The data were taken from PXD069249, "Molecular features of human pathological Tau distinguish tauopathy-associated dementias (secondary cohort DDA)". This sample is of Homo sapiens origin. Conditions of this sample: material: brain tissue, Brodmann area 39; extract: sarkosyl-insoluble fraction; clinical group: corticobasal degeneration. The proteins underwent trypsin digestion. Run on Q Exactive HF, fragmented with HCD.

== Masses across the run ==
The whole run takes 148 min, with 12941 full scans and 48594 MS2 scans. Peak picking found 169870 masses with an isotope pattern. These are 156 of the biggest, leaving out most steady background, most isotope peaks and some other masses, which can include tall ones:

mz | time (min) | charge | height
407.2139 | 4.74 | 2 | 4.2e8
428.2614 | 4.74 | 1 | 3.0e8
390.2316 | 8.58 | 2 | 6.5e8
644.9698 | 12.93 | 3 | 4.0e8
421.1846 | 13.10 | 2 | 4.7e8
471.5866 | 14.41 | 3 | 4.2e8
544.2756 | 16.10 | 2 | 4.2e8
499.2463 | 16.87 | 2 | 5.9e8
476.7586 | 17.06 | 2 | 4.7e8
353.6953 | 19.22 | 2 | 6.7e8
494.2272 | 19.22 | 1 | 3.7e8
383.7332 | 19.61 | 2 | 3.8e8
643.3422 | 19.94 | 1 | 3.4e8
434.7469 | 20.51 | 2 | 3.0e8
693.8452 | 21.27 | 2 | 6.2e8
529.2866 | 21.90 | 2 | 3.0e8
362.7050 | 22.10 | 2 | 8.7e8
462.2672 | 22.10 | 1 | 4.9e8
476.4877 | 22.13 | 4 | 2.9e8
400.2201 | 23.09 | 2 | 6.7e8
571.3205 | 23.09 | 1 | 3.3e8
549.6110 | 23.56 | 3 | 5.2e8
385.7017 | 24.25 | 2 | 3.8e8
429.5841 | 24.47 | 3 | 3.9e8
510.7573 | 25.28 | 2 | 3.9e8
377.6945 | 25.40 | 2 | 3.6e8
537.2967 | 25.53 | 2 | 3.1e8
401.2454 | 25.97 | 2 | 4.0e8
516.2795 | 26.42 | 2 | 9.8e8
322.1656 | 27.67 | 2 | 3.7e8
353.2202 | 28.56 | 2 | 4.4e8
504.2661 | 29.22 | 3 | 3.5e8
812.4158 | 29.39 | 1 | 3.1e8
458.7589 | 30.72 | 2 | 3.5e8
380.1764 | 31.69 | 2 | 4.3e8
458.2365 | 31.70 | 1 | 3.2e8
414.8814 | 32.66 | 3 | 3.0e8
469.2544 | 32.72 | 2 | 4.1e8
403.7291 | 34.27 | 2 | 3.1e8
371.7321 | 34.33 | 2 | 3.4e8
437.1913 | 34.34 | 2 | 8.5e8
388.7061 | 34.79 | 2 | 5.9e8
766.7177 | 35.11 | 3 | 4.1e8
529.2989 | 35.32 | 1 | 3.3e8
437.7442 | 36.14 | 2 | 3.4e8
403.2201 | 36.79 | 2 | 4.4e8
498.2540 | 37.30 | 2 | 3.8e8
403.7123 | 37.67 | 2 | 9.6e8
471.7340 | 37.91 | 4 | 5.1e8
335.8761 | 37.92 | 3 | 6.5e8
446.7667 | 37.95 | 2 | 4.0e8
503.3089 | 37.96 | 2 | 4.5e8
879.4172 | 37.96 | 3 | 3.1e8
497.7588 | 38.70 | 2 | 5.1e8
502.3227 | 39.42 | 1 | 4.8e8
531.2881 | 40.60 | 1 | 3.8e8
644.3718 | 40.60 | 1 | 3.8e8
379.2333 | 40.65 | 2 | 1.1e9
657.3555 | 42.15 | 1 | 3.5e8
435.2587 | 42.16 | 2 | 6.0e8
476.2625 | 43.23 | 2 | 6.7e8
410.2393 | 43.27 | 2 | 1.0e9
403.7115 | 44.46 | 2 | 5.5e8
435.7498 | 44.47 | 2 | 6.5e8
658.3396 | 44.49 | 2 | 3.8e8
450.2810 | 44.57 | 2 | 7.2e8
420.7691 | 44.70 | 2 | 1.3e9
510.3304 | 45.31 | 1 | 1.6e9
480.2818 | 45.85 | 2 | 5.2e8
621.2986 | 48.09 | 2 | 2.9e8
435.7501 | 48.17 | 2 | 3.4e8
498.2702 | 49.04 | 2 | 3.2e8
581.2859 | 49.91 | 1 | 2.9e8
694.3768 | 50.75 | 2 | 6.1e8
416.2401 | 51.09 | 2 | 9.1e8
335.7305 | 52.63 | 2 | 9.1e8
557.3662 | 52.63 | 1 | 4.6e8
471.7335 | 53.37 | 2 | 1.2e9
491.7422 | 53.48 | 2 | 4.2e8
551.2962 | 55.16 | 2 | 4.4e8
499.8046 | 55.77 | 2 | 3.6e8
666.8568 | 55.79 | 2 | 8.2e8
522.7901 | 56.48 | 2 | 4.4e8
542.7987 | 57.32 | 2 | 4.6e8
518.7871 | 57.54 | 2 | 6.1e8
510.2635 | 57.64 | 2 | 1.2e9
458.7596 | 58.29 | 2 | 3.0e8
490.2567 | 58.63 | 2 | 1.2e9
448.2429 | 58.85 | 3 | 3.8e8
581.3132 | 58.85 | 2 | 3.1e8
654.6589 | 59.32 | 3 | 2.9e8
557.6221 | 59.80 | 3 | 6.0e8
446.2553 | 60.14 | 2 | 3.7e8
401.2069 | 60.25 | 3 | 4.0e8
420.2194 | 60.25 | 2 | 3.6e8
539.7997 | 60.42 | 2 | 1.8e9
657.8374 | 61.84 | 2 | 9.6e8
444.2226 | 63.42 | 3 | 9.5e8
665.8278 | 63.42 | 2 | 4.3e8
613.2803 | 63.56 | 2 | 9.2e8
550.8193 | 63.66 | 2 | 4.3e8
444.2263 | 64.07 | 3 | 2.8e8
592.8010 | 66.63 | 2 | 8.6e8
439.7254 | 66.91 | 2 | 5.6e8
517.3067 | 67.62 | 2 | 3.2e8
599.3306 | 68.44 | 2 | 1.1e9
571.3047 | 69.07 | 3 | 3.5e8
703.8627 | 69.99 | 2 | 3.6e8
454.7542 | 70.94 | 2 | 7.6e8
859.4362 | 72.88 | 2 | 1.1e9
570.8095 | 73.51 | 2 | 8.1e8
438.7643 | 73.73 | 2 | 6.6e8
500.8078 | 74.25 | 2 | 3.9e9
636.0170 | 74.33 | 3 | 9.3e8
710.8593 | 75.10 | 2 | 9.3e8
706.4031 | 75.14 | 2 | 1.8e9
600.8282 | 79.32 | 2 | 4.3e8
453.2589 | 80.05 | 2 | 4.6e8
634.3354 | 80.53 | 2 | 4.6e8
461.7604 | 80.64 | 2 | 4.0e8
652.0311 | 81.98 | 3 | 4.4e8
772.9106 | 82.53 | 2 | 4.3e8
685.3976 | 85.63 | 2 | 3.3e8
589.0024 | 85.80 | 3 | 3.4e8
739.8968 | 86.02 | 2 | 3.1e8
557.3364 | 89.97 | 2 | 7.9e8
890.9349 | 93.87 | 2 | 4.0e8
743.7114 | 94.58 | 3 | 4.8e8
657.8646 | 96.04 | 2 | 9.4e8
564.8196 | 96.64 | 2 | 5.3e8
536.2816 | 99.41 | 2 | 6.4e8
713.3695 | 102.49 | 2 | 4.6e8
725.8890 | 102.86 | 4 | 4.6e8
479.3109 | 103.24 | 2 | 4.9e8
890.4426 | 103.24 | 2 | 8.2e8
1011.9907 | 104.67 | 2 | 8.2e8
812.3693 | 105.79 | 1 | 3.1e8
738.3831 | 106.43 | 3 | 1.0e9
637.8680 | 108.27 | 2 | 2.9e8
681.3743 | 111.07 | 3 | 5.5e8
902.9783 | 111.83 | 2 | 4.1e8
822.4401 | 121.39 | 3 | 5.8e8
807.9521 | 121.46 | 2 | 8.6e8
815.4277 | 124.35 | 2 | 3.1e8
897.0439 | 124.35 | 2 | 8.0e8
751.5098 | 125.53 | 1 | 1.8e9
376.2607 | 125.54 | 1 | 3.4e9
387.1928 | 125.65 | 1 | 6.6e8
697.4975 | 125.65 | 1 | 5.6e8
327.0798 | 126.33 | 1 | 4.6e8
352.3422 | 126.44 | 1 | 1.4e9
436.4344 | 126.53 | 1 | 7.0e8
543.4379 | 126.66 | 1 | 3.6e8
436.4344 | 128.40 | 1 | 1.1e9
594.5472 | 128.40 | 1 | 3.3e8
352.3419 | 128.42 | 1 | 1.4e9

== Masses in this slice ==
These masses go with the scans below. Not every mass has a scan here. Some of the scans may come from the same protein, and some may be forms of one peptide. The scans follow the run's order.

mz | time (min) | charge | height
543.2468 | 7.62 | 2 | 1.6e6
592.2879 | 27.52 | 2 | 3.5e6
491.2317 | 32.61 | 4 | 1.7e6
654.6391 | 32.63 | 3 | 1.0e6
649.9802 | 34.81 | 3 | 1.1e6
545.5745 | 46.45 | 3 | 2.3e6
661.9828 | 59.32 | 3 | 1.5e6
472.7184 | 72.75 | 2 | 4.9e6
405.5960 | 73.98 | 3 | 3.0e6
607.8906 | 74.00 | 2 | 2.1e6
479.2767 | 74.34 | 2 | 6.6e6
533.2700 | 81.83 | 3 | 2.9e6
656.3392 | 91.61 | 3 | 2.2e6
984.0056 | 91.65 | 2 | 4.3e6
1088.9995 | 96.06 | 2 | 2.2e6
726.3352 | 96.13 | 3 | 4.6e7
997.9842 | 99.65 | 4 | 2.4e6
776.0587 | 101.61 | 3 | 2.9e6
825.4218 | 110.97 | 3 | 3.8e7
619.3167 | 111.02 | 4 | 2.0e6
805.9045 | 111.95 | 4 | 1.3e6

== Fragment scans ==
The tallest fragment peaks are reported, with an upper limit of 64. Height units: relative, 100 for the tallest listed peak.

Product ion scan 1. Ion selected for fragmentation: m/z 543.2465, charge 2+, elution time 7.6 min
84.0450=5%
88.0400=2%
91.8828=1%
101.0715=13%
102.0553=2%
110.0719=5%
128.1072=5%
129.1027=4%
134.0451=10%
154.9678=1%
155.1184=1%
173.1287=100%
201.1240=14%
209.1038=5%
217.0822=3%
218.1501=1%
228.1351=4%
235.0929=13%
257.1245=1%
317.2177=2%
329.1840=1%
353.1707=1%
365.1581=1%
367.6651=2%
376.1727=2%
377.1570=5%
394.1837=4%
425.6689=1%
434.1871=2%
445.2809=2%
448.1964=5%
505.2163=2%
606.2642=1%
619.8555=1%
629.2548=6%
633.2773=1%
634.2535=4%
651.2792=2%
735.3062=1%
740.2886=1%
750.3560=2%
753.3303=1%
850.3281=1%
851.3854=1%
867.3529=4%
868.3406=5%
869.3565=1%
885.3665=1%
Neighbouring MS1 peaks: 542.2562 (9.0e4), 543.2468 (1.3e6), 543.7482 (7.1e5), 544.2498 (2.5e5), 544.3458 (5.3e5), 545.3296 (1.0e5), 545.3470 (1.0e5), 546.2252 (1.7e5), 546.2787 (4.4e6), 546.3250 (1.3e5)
Peptide call: TVQQHAGETD [0.99]
From: Hydroxyacylglutathione hydrolase, mitochondrial (HAGH, Q16775)
Annotation: 84.0450 = immonium E-H2O, 88.0400 = immonium D, 101.0715 = immonium Q, 102.0553 = immonium E, 110.0719 = immonium H, 134.0451 = y1, 173.1287 = a2, 201.1240 = b2, 209.1038 = internal HA, 217.0822 = y2-H2O, 228.1351 = internal VQ, 235.0929 = y2, 257.1245 = internal QQ, 329.1840 = b3, 353.1707 = b7-NH3++, 394.1837 = internal QQH, 434.1871 = y8-H2O++, 629.2548 = y6, 740.2886 = y7-NH3, 867.3529 = y8-H2O, 868.3406 = y8-NH3, 885.3665 = y8

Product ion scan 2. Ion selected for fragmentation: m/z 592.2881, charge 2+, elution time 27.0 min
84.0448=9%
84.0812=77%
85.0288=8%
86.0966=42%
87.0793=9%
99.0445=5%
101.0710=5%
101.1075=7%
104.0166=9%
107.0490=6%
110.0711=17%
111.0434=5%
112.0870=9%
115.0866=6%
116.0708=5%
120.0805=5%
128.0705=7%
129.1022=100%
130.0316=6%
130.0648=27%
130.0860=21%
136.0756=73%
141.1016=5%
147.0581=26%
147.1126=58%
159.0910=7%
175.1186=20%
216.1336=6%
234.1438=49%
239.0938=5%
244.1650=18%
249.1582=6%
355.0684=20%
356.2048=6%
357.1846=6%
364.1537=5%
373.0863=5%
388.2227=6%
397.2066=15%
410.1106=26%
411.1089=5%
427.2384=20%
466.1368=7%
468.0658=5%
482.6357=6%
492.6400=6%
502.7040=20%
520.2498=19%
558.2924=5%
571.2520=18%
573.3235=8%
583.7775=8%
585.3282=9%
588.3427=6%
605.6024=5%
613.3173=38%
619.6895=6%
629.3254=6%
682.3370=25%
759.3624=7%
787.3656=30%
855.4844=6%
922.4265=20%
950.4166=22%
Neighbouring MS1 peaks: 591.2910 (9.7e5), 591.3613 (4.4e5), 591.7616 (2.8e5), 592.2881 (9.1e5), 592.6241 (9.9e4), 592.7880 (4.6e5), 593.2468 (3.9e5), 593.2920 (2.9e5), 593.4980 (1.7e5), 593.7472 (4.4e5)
Peptide call: RAQAWC(pam)YSK [0.99]
From: Ras-related protein Rab-7a (RAB7A, P51149)
Annotation: 84.0448 = immonium Q-NH3, 84.0812 = immonium K-NH3, 101.0710 = immonium Q, 101.1075 = immonium K, 112.0870 = immonium R-NH3, 129.1022 = y1-H2O, 130.0860 = y1-NH3, 136.0756 = immonium Y, 147.1126 = y1, 159.0910 = immonium W, 216.1336 = y2-H2O, 234.1438 = y2, 356.2048 = b3, 397.2066 = y3, 427.2384 = b4, 571.2520 = y4, 583.7775 = parent-NH3++, 613.3173 = b5, 787.3656 = b6, 922.4265 = a7, 950.4166 = b7

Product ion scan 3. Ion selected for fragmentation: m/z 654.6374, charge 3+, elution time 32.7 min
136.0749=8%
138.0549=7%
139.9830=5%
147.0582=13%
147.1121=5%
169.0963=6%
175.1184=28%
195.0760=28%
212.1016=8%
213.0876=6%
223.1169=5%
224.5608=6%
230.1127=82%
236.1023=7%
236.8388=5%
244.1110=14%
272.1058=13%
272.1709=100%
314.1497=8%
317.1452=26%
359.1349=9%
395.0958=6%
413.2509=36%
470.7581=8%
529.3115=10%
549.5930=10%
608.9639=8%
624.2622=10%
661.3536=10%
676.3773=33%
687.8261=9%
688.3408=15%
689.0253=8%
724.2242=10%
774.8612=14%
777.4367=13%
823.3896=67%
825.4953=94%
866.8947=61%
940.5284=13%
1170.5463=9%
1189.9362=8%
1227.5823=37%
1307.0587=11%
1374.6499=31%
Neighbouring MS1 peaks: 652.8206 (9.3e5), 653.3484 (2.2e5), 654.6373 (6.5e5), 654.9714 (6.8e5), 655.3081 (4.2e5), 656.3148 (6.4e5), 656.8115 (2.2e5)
Peptide call: TQSPC(pam)FGDDDPAKKEPR [0.99]
From: Secernin-1 (SCRN1, Q12765)
Annotation: 169.0963 = internal PA, 175.1184 = y1, 212.1016 = b2-H2O, 213.0876 = b2-NH3, 230.1127 = b2, 244.1110 = internal PC(pam)-CO, 272.1058 = internal PC(pam), 272.1709 = y2, 317.1452 = b3, 359.1349 = internal SPC(pam), 413.2509 = y7++, 470.7581 = y8++, 529.3115 = y4, 687.8261 = y12++, 774.8612 = y13++, 823.3896 = y14++, 825.4953 = y7, 866.8947 = y15++, 940.5284 = y8, 1227.5823 = y11, 1374.6499 = y12

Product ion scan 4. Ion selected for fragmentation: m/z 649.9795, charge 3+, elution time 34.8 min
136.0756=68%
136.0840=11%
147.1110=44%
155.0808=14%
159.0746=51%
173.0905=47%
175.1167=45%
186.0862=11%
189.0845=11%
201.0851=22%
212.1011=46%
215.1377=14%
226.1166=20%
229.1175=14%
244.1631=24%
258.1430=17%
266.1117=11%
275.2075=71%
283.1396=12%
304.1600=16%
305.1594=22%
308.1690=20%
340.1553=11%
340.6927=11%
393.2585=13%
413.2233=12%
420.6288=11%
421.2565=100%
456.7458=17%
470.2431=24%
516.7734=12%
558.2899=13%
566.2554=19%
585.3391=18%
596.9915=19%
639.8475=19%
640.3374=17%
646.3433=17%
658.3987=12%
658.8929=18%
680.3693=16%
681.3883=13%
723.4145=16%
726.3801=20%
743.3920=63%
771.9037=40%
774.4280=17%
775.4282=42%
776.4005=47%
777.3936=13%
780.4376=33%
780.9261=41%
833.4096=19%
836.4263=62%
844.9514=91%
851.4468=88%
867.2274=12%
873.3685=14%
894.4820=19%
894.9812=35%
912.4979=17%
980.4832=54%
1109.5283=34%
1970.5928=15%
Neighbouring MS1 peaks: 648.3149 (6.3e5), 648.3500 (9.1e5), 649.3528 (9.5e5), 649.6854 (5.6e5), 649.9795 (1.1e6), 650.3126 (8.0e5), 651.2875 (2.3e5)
Peptide call: NPAGVSQGQEEGGGPLGHTR [0.99]
From: von Willebrand factor A domain-containing protein 7 (VWA7, Q9Y334)
Annotation: 175.1167 = y1, 212.1011 = b2, 226.1166 = internal PAG, 266.1117 = b3-NH3, 283.1396 = b3, 308.1690 = internal LGH, 340.1553 = b4, 340.6927 = y6++, 413.2233 = y3, 470.2431 = y4, 680.3693 = y6, 776.4005 = y8-H2O, 777.3936 = y8-NH3, 833.4096 = y17++, 851.4468 = y9, 980.4832 = y10, 1109.5283 = y11

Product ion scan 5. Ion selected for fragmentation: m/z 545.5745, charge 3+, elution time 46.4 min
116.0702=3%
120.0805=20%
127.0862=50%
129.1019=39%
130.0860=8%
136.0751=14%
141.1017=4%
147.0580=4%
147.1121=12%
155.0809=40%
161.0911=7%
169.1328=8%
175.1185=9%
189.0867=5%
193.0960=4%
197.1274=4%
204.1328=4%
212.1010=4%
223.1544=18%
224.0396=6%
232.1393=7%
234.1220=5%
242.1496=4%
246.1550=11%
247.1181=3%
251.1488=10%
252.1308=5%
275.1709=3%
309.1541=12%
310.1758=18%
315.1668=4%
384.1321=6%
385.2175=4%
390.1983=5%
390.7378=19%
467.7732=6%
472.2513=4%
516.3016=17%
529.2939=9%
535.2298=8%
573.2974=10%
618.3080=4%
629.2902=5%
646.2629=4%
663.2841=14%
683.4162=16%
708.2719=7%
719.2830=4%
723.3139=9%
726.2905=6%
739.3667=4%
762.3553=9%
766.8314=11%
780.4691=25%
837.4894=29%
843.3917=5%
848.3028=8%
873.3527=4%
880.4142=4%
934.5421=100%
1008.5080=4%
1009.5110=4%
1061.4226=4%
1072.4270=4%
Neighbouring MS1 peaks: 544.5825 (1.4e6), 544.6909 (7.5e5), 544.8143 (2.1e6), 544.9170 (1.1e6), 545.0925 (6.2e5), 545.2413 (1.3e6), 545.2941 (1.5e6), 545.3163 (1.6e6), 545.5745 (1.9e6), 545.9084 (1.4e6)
Peptide call: HMDPSGTFVQC(pam)DAR [0.90]
From: Proteasome subunit alpha type-5 (PSMA5, P28066)
Annotation: 120.0805 = immonium F, 175.1185 = y1, 246.1550 = y2, 384.1321 = b3, 535.2298 = y4, 646.2629 = y5-NH3, 663.2841 = y5, 708.2719 = b7-H2O, 726.2905 = b7, 762.3553 = y6, 873.3527 = b8

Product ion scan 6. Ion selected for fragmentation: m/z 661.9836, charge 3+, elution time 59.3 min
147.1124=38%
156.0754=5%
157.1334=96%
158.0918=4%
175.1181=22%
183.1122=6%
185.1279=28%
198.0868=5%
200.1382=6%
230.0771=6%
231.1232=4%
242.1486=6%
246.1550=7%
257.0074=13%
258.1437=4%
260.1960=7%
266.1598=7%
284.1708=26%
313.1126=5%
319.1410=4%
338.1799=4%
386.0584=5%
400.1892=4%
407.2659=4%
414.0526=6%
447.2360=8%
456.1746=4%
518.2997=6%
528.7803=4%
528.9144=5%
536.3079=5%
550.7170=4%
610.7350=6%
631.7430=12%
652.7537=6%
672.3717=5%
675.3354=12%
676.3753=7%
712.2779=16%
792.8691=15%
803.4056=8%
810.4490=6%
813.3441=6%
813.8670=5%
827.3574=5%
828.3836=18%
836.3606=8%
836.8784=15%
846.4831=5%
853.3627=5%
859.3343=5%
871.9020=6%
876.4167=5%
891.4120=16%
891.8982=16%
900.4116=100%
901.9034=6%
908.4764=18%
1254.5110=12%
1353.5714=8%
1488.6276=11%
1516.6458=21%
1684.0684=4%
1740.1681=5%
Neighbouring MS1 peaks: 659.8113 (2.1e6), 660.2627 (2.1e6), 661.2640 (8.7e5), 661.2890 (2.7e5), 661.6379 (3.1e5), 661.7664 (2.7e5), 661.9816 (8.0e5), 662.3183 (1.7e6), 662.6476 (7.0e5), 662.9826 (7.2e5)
Peptide call: AIGSASEGAQSSLQEVYHK + a sodium ion in place of a proton (+21.982 Da) (site open) [0.90]
From: Proteasome subunit alpha type-5 (PSMA5, P28066)
Annotation: 147.1124 = y1, 157.1334 = a2, 185.1279 = b2, 242.1486 = b3, 258.1437 = internal IGS, 266.1598 = y2-H2O, 284.1708 = y2, 338.1799 = y5++, 447.2360 = y3, 675.3354 = y5, 792.8691 = y14++, 803.4056 = y6, 828.3836 = y15++, 871.9020 = y16++, 891.4120 = y17-H2O++, 891.8982 = y17-NH3++, 900.4116 = y17++

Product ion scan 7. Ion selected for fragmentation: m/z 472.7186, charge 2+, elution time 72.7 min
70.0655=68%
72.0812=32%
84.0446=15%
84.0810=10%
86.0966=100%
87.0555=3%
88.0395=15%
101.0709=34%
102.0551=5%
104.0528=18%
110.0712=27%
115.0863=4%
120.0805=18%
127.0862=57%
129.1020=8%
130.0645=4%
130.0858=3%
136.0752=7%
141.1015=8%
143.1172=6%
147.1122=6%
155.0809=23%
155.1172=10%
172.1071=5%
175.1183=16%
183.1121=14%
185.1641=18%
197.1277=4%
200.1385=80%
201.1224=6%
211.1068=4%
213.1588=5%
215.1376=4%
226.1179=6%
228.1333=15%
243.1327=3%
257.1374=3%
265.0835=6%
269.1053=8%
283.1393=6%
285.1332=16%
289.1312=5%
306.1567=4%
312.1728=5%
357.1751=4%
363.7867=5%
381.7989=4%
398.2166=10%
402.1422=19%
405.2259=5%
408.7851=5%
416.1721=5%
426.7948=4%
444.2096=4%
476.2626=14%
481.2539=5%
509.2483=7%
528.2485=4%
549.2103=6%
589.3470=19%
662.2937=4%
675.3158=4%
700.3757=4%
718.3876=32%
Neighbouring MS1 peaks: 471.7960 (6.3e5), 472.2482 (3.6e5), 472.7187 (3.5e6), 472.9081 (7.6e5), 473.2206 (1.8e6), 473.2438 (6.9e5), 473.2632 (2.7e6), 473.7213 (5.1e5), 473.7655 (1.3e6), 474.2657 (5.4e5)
Peptide call: GPQLFHMD [0.80]
From: Proteasome subunit alpha type-5 (PSMA5, P28066), if the peptide is right
Annotation: 70.0655 = immonium P, 84.0446 = immonium Q-NH3, 86.0966 = immonium L/I, 88.0395 = immonium D, 101.0709 = immonium Q, 104.0528 = immonium M, 110.0712 = immonium H, 120.0805 = immonium F, 127.0862 = a2, 155.0809 = b2, 226.1179 = internal PQ, 257.1374 = internal FH-CO, 265.0835 = y2, 269.1053 = internal HM, 283.1393 = b3, 285.1332 = internal FH, 398.2166 = internal LFH, 402.1422 = y3, 416.1721 = internal FHM, 444.2096 = y7++, 549.2103 = y4, 662.2937 = y5

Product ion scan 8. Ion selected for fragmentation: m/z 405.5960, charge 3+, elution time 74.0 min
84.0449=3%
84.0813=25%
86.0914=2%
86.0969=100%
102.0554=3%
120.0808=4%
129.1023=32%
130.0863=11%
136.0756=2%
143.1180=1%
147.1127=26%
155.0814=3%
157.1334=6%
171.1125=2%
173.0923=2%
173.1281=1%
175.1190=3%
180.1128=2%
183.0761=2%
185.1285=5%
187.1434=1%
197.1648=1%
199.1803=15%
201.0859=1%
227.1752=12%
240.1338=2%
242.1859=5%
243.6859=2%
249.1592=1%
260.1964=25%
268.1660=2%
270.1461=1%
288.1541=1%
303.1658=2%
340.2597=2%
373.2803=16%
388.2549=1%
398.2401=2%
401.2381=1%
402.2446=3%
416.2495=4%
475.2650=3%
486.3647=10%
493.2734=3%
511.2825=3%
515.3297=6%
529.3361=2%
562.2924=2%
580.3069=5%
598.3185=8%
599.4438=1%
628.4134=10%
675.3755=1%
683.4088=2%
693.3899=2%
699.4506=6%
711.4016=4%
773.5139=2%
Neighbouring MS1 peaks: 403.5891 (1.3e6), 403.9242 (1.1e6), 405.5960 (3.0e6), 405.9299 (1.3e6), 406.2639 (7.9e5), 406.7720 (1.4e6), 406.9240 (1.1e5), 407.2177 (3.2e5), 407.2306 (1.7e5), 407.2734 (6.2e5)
Peptide call: EAIKSSLIILK [0.99]
From: Proteasome subunit alpha type-5 (PSMA5, P28066)
Annotation: 84.0449 = immonium E-H2O, 84.0813 = immonium K-NH3, 86.0969 = immonium L/I, 102.0554 = a1, 129.1023 = y1-H2O, 130.0863 = y1-NH3, 147.1127 = y1, 157.1334 = internal AI-CO, 173.0923 = a2, 183.0761 = b2-H2O, 185.1285 = internal AI, 187.1434 = y3++, 199.1803 = internal LI-CO, 201.0859 = b2, 227.1752 = internal LI, 242.1859 = y2-H2O, 243.6859 = y4++, 260.1964 = y2, 270.1461 = internal SSL-H2O, 288.1541 = internal SSL, 303.1658 = internal KSS, 340.2597 = internal LII, 373.2803 = y3, 401.2381 = internal SSLI, 416.2495 = internal IKSS, 486.3647 = y4, 511.2825 = b5-H2O, 598.3185 = b6-H2O, 599.4438 = y5, 711.4016 = b7-H2O, 773.5139 = y7

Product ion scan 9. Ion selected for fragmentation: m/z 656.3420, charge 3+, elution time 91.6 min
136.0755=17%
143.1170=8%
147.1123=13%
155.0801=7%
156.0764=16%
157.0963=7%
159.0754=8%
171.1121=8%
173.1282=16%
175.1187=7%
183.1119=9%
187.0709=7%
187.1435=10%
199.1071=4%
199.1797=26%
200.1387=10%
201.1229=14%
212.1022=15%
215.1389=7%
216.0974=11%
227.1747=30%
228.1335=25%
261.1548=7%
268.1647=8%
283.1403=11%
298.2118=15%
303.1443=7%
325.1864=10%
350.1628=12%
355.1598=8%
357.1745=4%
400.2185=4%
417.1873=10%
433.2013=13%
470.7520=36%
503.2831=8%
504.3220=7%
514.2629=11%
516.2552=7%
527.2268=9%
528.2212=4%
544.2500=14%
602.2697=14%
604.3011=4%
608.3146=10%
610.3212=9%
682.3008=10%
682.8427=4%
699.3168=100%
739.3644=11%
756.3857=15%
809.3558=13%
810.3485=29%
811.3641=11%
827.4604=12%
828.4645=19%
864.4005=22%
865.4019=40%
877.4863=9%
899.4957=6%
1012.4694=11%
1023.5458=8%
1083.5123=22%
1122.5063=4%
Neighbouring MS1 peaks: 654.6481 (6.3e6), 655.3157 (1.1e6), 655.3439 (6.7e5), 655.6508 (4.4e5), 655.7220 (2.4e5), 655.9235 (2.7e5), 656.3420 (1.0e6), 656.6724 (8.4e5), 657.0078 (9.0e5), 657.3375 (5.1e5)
Peptide call: LNATNIELATVQPGQNFH [0.99]
From: Proteasome subunit alpha type-5 (PSMA5, P28066)
Annotation: 156.0764 = y1, 200.1387 = a2, 228.1335 = b2, 283.1403 = internal QPG, 303.1443 = y2, 325.1864 = internal VQP, 350.1628 = y6++, 357.1745 = internal NIE, 400.2185 = b4, 417.1873 = y3, 514.2629 = b5, 528.2212 = y4-NH3, 544.2500 = internal PGQNF, 602.2697 = y5, 610.3212 = b6-NH3, 699.3168 = y6, 739.3644 = b7-NH3, 756.3857 = b7, 810.3485 = y7-NH3, 1023.5458 = b10-H2O

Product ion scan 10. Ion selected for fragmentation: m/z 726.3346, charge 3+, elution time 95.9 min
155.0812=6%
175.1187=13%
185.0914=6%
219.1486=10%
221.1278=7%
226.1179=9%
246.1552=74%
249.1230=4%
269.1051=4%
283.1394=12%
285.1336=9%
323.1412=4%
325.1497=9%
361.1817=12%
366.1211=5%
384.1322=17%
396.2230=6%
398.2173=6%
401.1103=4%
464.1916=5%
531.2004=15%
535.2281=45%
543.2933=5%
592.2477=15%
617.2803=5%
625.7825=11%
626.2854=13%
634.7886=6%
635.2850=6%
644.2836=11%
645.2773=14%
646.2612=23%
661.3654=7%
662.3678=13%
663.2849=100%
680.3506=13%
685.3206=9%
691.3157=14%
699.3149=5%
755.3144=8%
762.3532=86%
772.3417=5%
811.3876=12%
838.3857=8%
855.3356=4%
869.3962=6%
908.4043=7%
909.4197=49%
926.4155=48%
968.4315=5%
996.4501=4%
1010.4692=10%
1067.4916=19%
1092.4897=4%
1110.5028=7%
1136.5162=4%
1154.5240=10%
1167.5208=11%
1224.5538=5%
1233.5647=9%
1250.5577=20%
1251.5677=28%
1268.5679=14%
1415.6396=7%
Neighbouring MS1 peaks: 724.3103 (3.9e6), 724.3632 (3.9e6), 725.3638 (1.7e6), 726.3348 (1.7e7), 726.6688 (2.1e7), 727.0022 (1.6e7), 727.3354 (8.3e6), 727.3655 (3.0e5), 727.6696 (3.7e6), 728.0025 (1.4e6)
Compared with scan 5, the neutral mass is about 542.28 Da heavier. The peaks in common include that scan's y1, y2, y4, y5 and y6. Shifted by that mass: scan 5's b3 to 926.4155 (b8 here), b7 to 1268.5679 (b12 here), b8 to 1415.6396 (b13 here).
Peptide call: GPQLFHMDPSGTFVQC(pam)DAR [0.99]
From: Proteasome subunit alpha type-5 (PSMA5, P28066)
Annotation: 155.0812 = b2, 175.1187 = y1, 185.0914 = internal PS, 221.1278 = internal TF-CO, 226.1179 = internal PQ, 246.1552 = y2, 249.1230 = internal TF, 269.1051 = internal HM, 283.1394 = b3, 285.1336 = internal FH, 323.1412 = y5-H2O++, 361.1817 = y3, 384.1322 = internal HMD, 396.2230 = b4, 398.2173 = internal LFH, 531.2004 = internal FHMD, 535.2281 = y4, 543.2933 = b5, 617.2803 = y11-H2O++, 625.7825 = b12-H2O++, 626.2854 = y11++, 634.7886 = b12++, 635.2850 = b12++ isotope, 645.2773 = y5-H2O, 646.2612 = y5-NH3, 663.2849 = y5, 680.3506 = b6, 699.3149 = b13-H2O++, 762.3532 = y6, 811.3876 = b7, 908.4043 = b8-H2O, 909.4197 = y7, 926.4155 = b8, 1010.4692 = y8, 1067.4916 = y9, 1092.4897 = b10-H2O, 1110.5028 = b10, 1136.5162 = y10-H2O, 1154.5240 = y10, 1167.5208 = b11, 1233.5647 = y11-H2O, 1250.5577 = b12-H2O, 1251.5677 = y11, 1268.5679 = b12, 1415.6396 = b13

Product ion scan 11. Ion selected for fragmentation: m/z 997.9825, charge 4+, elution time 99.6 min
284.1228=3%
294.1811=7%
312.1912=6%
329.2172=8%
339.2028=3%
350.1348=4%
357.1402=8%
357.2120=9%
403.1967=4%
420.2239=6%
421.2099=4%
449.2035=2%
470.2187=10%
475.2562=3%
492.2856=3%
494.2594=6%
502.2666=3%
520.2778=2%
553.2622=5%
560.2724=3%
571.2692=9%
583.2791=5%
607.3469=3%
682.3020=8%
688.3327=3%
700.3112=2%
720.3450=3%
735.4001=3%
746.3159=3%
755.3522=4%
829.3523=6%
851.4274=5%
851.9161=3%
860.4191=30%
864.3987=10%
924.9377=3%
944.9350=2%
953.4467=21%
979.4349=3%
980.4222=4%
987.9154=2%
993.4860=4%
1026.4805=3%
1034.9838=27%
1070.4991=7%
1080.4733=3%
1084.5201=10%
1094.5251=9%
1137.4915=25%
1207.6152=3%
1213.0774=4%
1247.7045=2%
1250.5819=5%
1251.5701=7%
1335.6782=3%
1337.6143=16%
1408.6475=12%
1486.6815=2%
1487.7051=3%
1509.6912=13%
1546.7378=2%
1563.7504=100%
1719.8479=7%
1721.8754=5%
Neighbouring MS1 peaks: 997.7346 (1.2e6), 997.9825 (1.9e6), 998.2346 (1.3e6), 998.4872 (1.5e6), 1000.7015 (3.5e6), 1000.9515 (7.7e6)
Peptide call: M(ox)MNTIIFHTKMVDSLVEMLVETSDLSIFC(pam)FYSR as its M+1 isotope [0.30]; or MM(ox)NTIIFHTKMVDSLVEMLVETSDLSIFC(pam)FYSR as its M+1 isotope [0.10]
From: Nck-associated protein 1 (NCKAP1, Q9Y2A7), if the peptide is right
Annotation for the leading candidate: 553.2622 = b9++, 720.3450 = b6, 746.3159 = y5, 755.3522 = y12++, 860.4191 = y14-H2O++, 993.4860 = parent-NH3++++, 1408.6475 = y11, 1509.6912 = y12

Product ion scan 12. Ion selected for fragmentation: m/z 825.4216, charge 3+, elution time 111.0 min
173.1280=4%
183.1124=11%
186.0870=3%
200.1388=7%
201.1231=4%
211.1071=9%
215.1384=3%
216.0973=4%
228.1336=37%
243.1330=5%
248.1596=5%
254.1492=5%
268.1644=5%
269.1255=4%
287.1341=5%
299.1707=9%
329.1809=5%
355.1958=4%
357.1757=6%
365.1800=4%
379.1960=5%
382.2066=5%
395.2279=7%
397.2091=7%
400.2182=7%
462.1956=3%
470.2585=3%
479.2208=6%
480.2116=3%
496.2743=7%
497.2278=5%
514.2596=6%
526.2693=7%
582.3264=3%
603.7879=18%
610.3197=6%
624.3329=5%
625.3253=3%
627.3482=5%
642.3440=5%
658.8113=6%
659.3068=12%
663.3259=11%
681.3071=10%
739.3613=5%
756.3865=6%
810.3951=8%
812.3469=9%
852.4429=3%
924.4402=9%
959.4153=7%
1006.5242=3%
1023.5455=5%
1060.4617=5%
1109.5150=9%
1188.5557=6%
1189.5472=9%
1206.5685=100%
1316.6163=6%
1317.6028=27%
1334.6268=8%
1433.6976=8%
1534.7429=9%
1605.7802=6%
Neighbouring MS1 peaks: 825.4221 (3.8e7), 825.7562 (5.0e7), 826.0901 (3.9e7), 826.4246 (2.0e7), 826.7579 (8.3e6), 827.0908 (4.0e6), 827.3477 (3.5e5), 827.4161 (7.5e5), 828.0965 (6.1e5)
Against scan 9, the neutral mass is about 507.24 Da heavier. Recurring here: scan 9's b2, b4, b5 and b7. Shifted by that mass: scan 9's y1 to 663.3259 (y5 here), y2 to 810.3951 (y6 here), y3 to 924.4402 (y7 here), y5 to 1109.5150 (y9 here), y6 to 1206.5685 (y10 here).
Peptide call: LNATNIELATVQPGQNFHMFTK [0.99]
From: Proteasome subunit alpha type-5 (PSMA5, P28066)
Annotation: 173.1280 = internal TV-CO, 183.1124 = internal TV-H2O, 186.0870 = internal NA, 200.1388 = a2, 201.1231 = internal TV, 211.1071 = b2-NH3, 215.1384 = internal IE-CO, 216.0973 = internal TN, 228.1336 = b2, 243.1330 = internal IE, 248.1596 = y2, 269.1255 = internal NAT-H2O, 287.1341 = internal NAT, 299.1707 = b3, 329.1809 = internal TNI, 357.1757 = internal NIE, 382.2066 = b4-H2O, 395.2279 = y3, 400.2182 = b4, 470.2585 = internal NIEL, 514.2596 = b5, 526.2693 = y4, 603.7879 = y10++, 610.3197 = b6-NH3, 627.3482 = b6, 658.8113 = y11-H2O++, 659.3068 = y11-NH3++, 663.3259 = y5, 681.3071 = internal PGQNFH, 739.3613 = b7-NH3, 756.3865 = b7, 810.3951 = y6, 852.4429 = b8-NH3, 924.4402 = y7, 1023.5455 = b10-H2O, 1109.5150 = y9, 1188.5557 = y10-H2O, 1189.5472 = y10-NH3, 1206.5685 = y10, 1316.6163 = y11-H2O, 1317.6028 = y11-NH3, 1334.6268 = y11, 1433.6976 = y12, 1534.7429 = y13, 1605.7802 = y14

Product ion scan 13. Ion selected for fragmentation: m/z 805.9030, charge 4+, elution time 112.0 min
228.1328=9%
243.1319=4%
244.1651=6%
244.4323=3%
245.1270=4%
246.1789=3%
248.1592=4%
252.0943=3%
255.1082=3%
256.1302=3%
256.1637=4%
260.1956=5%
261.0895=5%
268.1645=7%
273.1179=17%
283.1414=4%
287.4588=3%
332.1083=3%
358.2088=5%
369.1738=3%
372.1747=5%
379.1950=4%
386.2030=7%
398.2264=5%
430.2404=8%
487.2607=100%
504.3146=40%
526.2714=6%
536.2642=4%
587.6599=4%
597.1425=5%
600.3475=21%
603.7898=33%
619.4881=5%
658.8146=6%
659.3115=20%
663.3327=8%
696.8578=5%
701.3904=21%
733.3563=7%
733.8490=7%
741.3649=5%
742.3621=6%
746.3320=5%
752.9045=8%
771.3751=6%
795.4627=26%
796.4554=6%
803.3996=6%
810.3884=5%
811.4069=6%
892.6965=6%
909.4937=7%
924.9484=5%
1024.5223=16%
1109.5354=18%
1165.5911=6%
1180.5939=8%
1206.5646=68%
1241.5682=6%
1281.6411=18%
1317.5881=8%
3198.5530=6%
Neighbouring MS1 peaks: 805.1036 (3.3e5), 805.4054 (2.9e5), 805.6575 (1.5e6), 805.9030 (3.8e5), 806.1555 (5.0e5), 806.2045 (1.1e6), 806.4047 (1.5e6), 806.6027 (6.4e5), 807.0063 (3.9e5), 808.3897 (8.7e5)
Peptide call: QVMEEKLNATN(deam)IELATVQPGQNFHMFTK as its M+1 isotope [0.35]; or QVMEEKLN(deam)ATNIELATVQPGQNFHMFTK as its M+1 isotope [0.25]; or QVMEEKLNATNIELATVQPGQNFHMFTK as its M+2 isotope [0.20]; or Q(deam)VMEEKLNATNIELATVQPGQNFHMFTK as its M+1 isotope [0.05]
From: Proteasome subunit alpha type-5 (PSMA5, P28066)
Annotation for the leading candidate: 228.1328 = b2, 248.1592 = y2, 283.1414 = internal QPG, 526.2714 = y4, 603.7898 = y10++, 658.8146 = y11-H2O++, 659.3115 = y11-NH3++, 663.3327 = y5, 742.3621 = b13-H2O++, 803.3996 = y14++, 810.3884 = y6, 1109.5354 = y9, 1206.5646 = y10, 1241.5682 = b11-H2O, 1317.5881 = y11-NH3

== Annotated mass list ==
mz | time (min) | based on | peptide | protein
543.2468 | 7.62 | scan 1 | TVQQHAGETD | HAGH
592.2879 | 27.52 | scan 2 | RAQAWC(pam)YSK | RAB7A
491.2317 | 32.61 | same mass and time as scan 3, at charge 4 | TQSPC(pam)FGDDDPAKKEPR | SCRN1
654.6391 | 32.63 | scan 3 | TQSPC(pam)FGDDDPAKKEPR | SCRN1
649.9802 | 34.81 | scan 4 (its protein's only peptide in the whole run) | NPAGVSQGQEEGGGPLGHTR | VWA7 (rests on one peptide)
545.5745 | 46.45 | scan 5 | HMDPSGTFVQC(pam)DAR | PSMA5
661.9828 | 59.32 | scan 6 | AIGSASEGAQSSLQEVYHK + a sodium ion in place of a proton (+21.982 Da) (site open) | PSMA5
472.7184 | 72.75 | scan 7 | GPQLFHMD (uncertain) | PSMA5, if the peptide is right
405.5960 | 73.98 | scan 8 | EAIKSSLIILK | PSMA5
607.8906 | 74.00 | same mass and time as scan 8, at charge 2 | EAIKSSLIILK | PSMA5
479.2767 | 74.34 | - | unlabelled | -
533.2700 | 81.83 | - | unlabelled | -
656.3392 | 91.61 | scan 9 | LNATNIELATVQPGQNFH | PSMA5
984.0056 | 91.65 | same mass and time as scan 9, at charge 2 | LNATNIELATVQPGQNFH | PSMA5
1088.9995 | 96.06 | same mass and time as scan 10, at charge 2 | GPQLFHMDPSGTFVQC(pam)DAR | PSMA5
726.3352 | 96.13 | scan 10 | GPQLFHMDPSGTFVQC(pam)DAR | PSMA5
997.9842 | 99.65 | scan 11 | M(ox)MNTIIFHTKMVDSLVEMLVETSDLSIFC(pam)FYSR as its M+1 isotope (only a guess) | NCKAP1, if the peptide is right
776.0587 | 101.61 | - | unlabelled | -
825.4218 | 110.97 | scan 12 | LNATNIELATVQPGQNFHMFTK | PSMA5
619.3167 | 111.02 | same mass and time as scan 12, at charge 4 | LNATNIELATVQPGQNFHMFTK | PSMA5
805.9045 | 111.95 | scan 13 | QVMEEKLNATN(deam)IELATVQPGQNFHMFTK as its M+1 isotope (uncertain) | PSMA5

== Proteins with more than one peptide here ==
- Scans 5, 6, 8, 9, 10, 12 and 13: 7 peptides of Proteasome subunit alpha type-5 (PSMA5, P28066). These scans cover residues 150-187 and 193-231 of its 241 residues. Scan 7 may belong here too.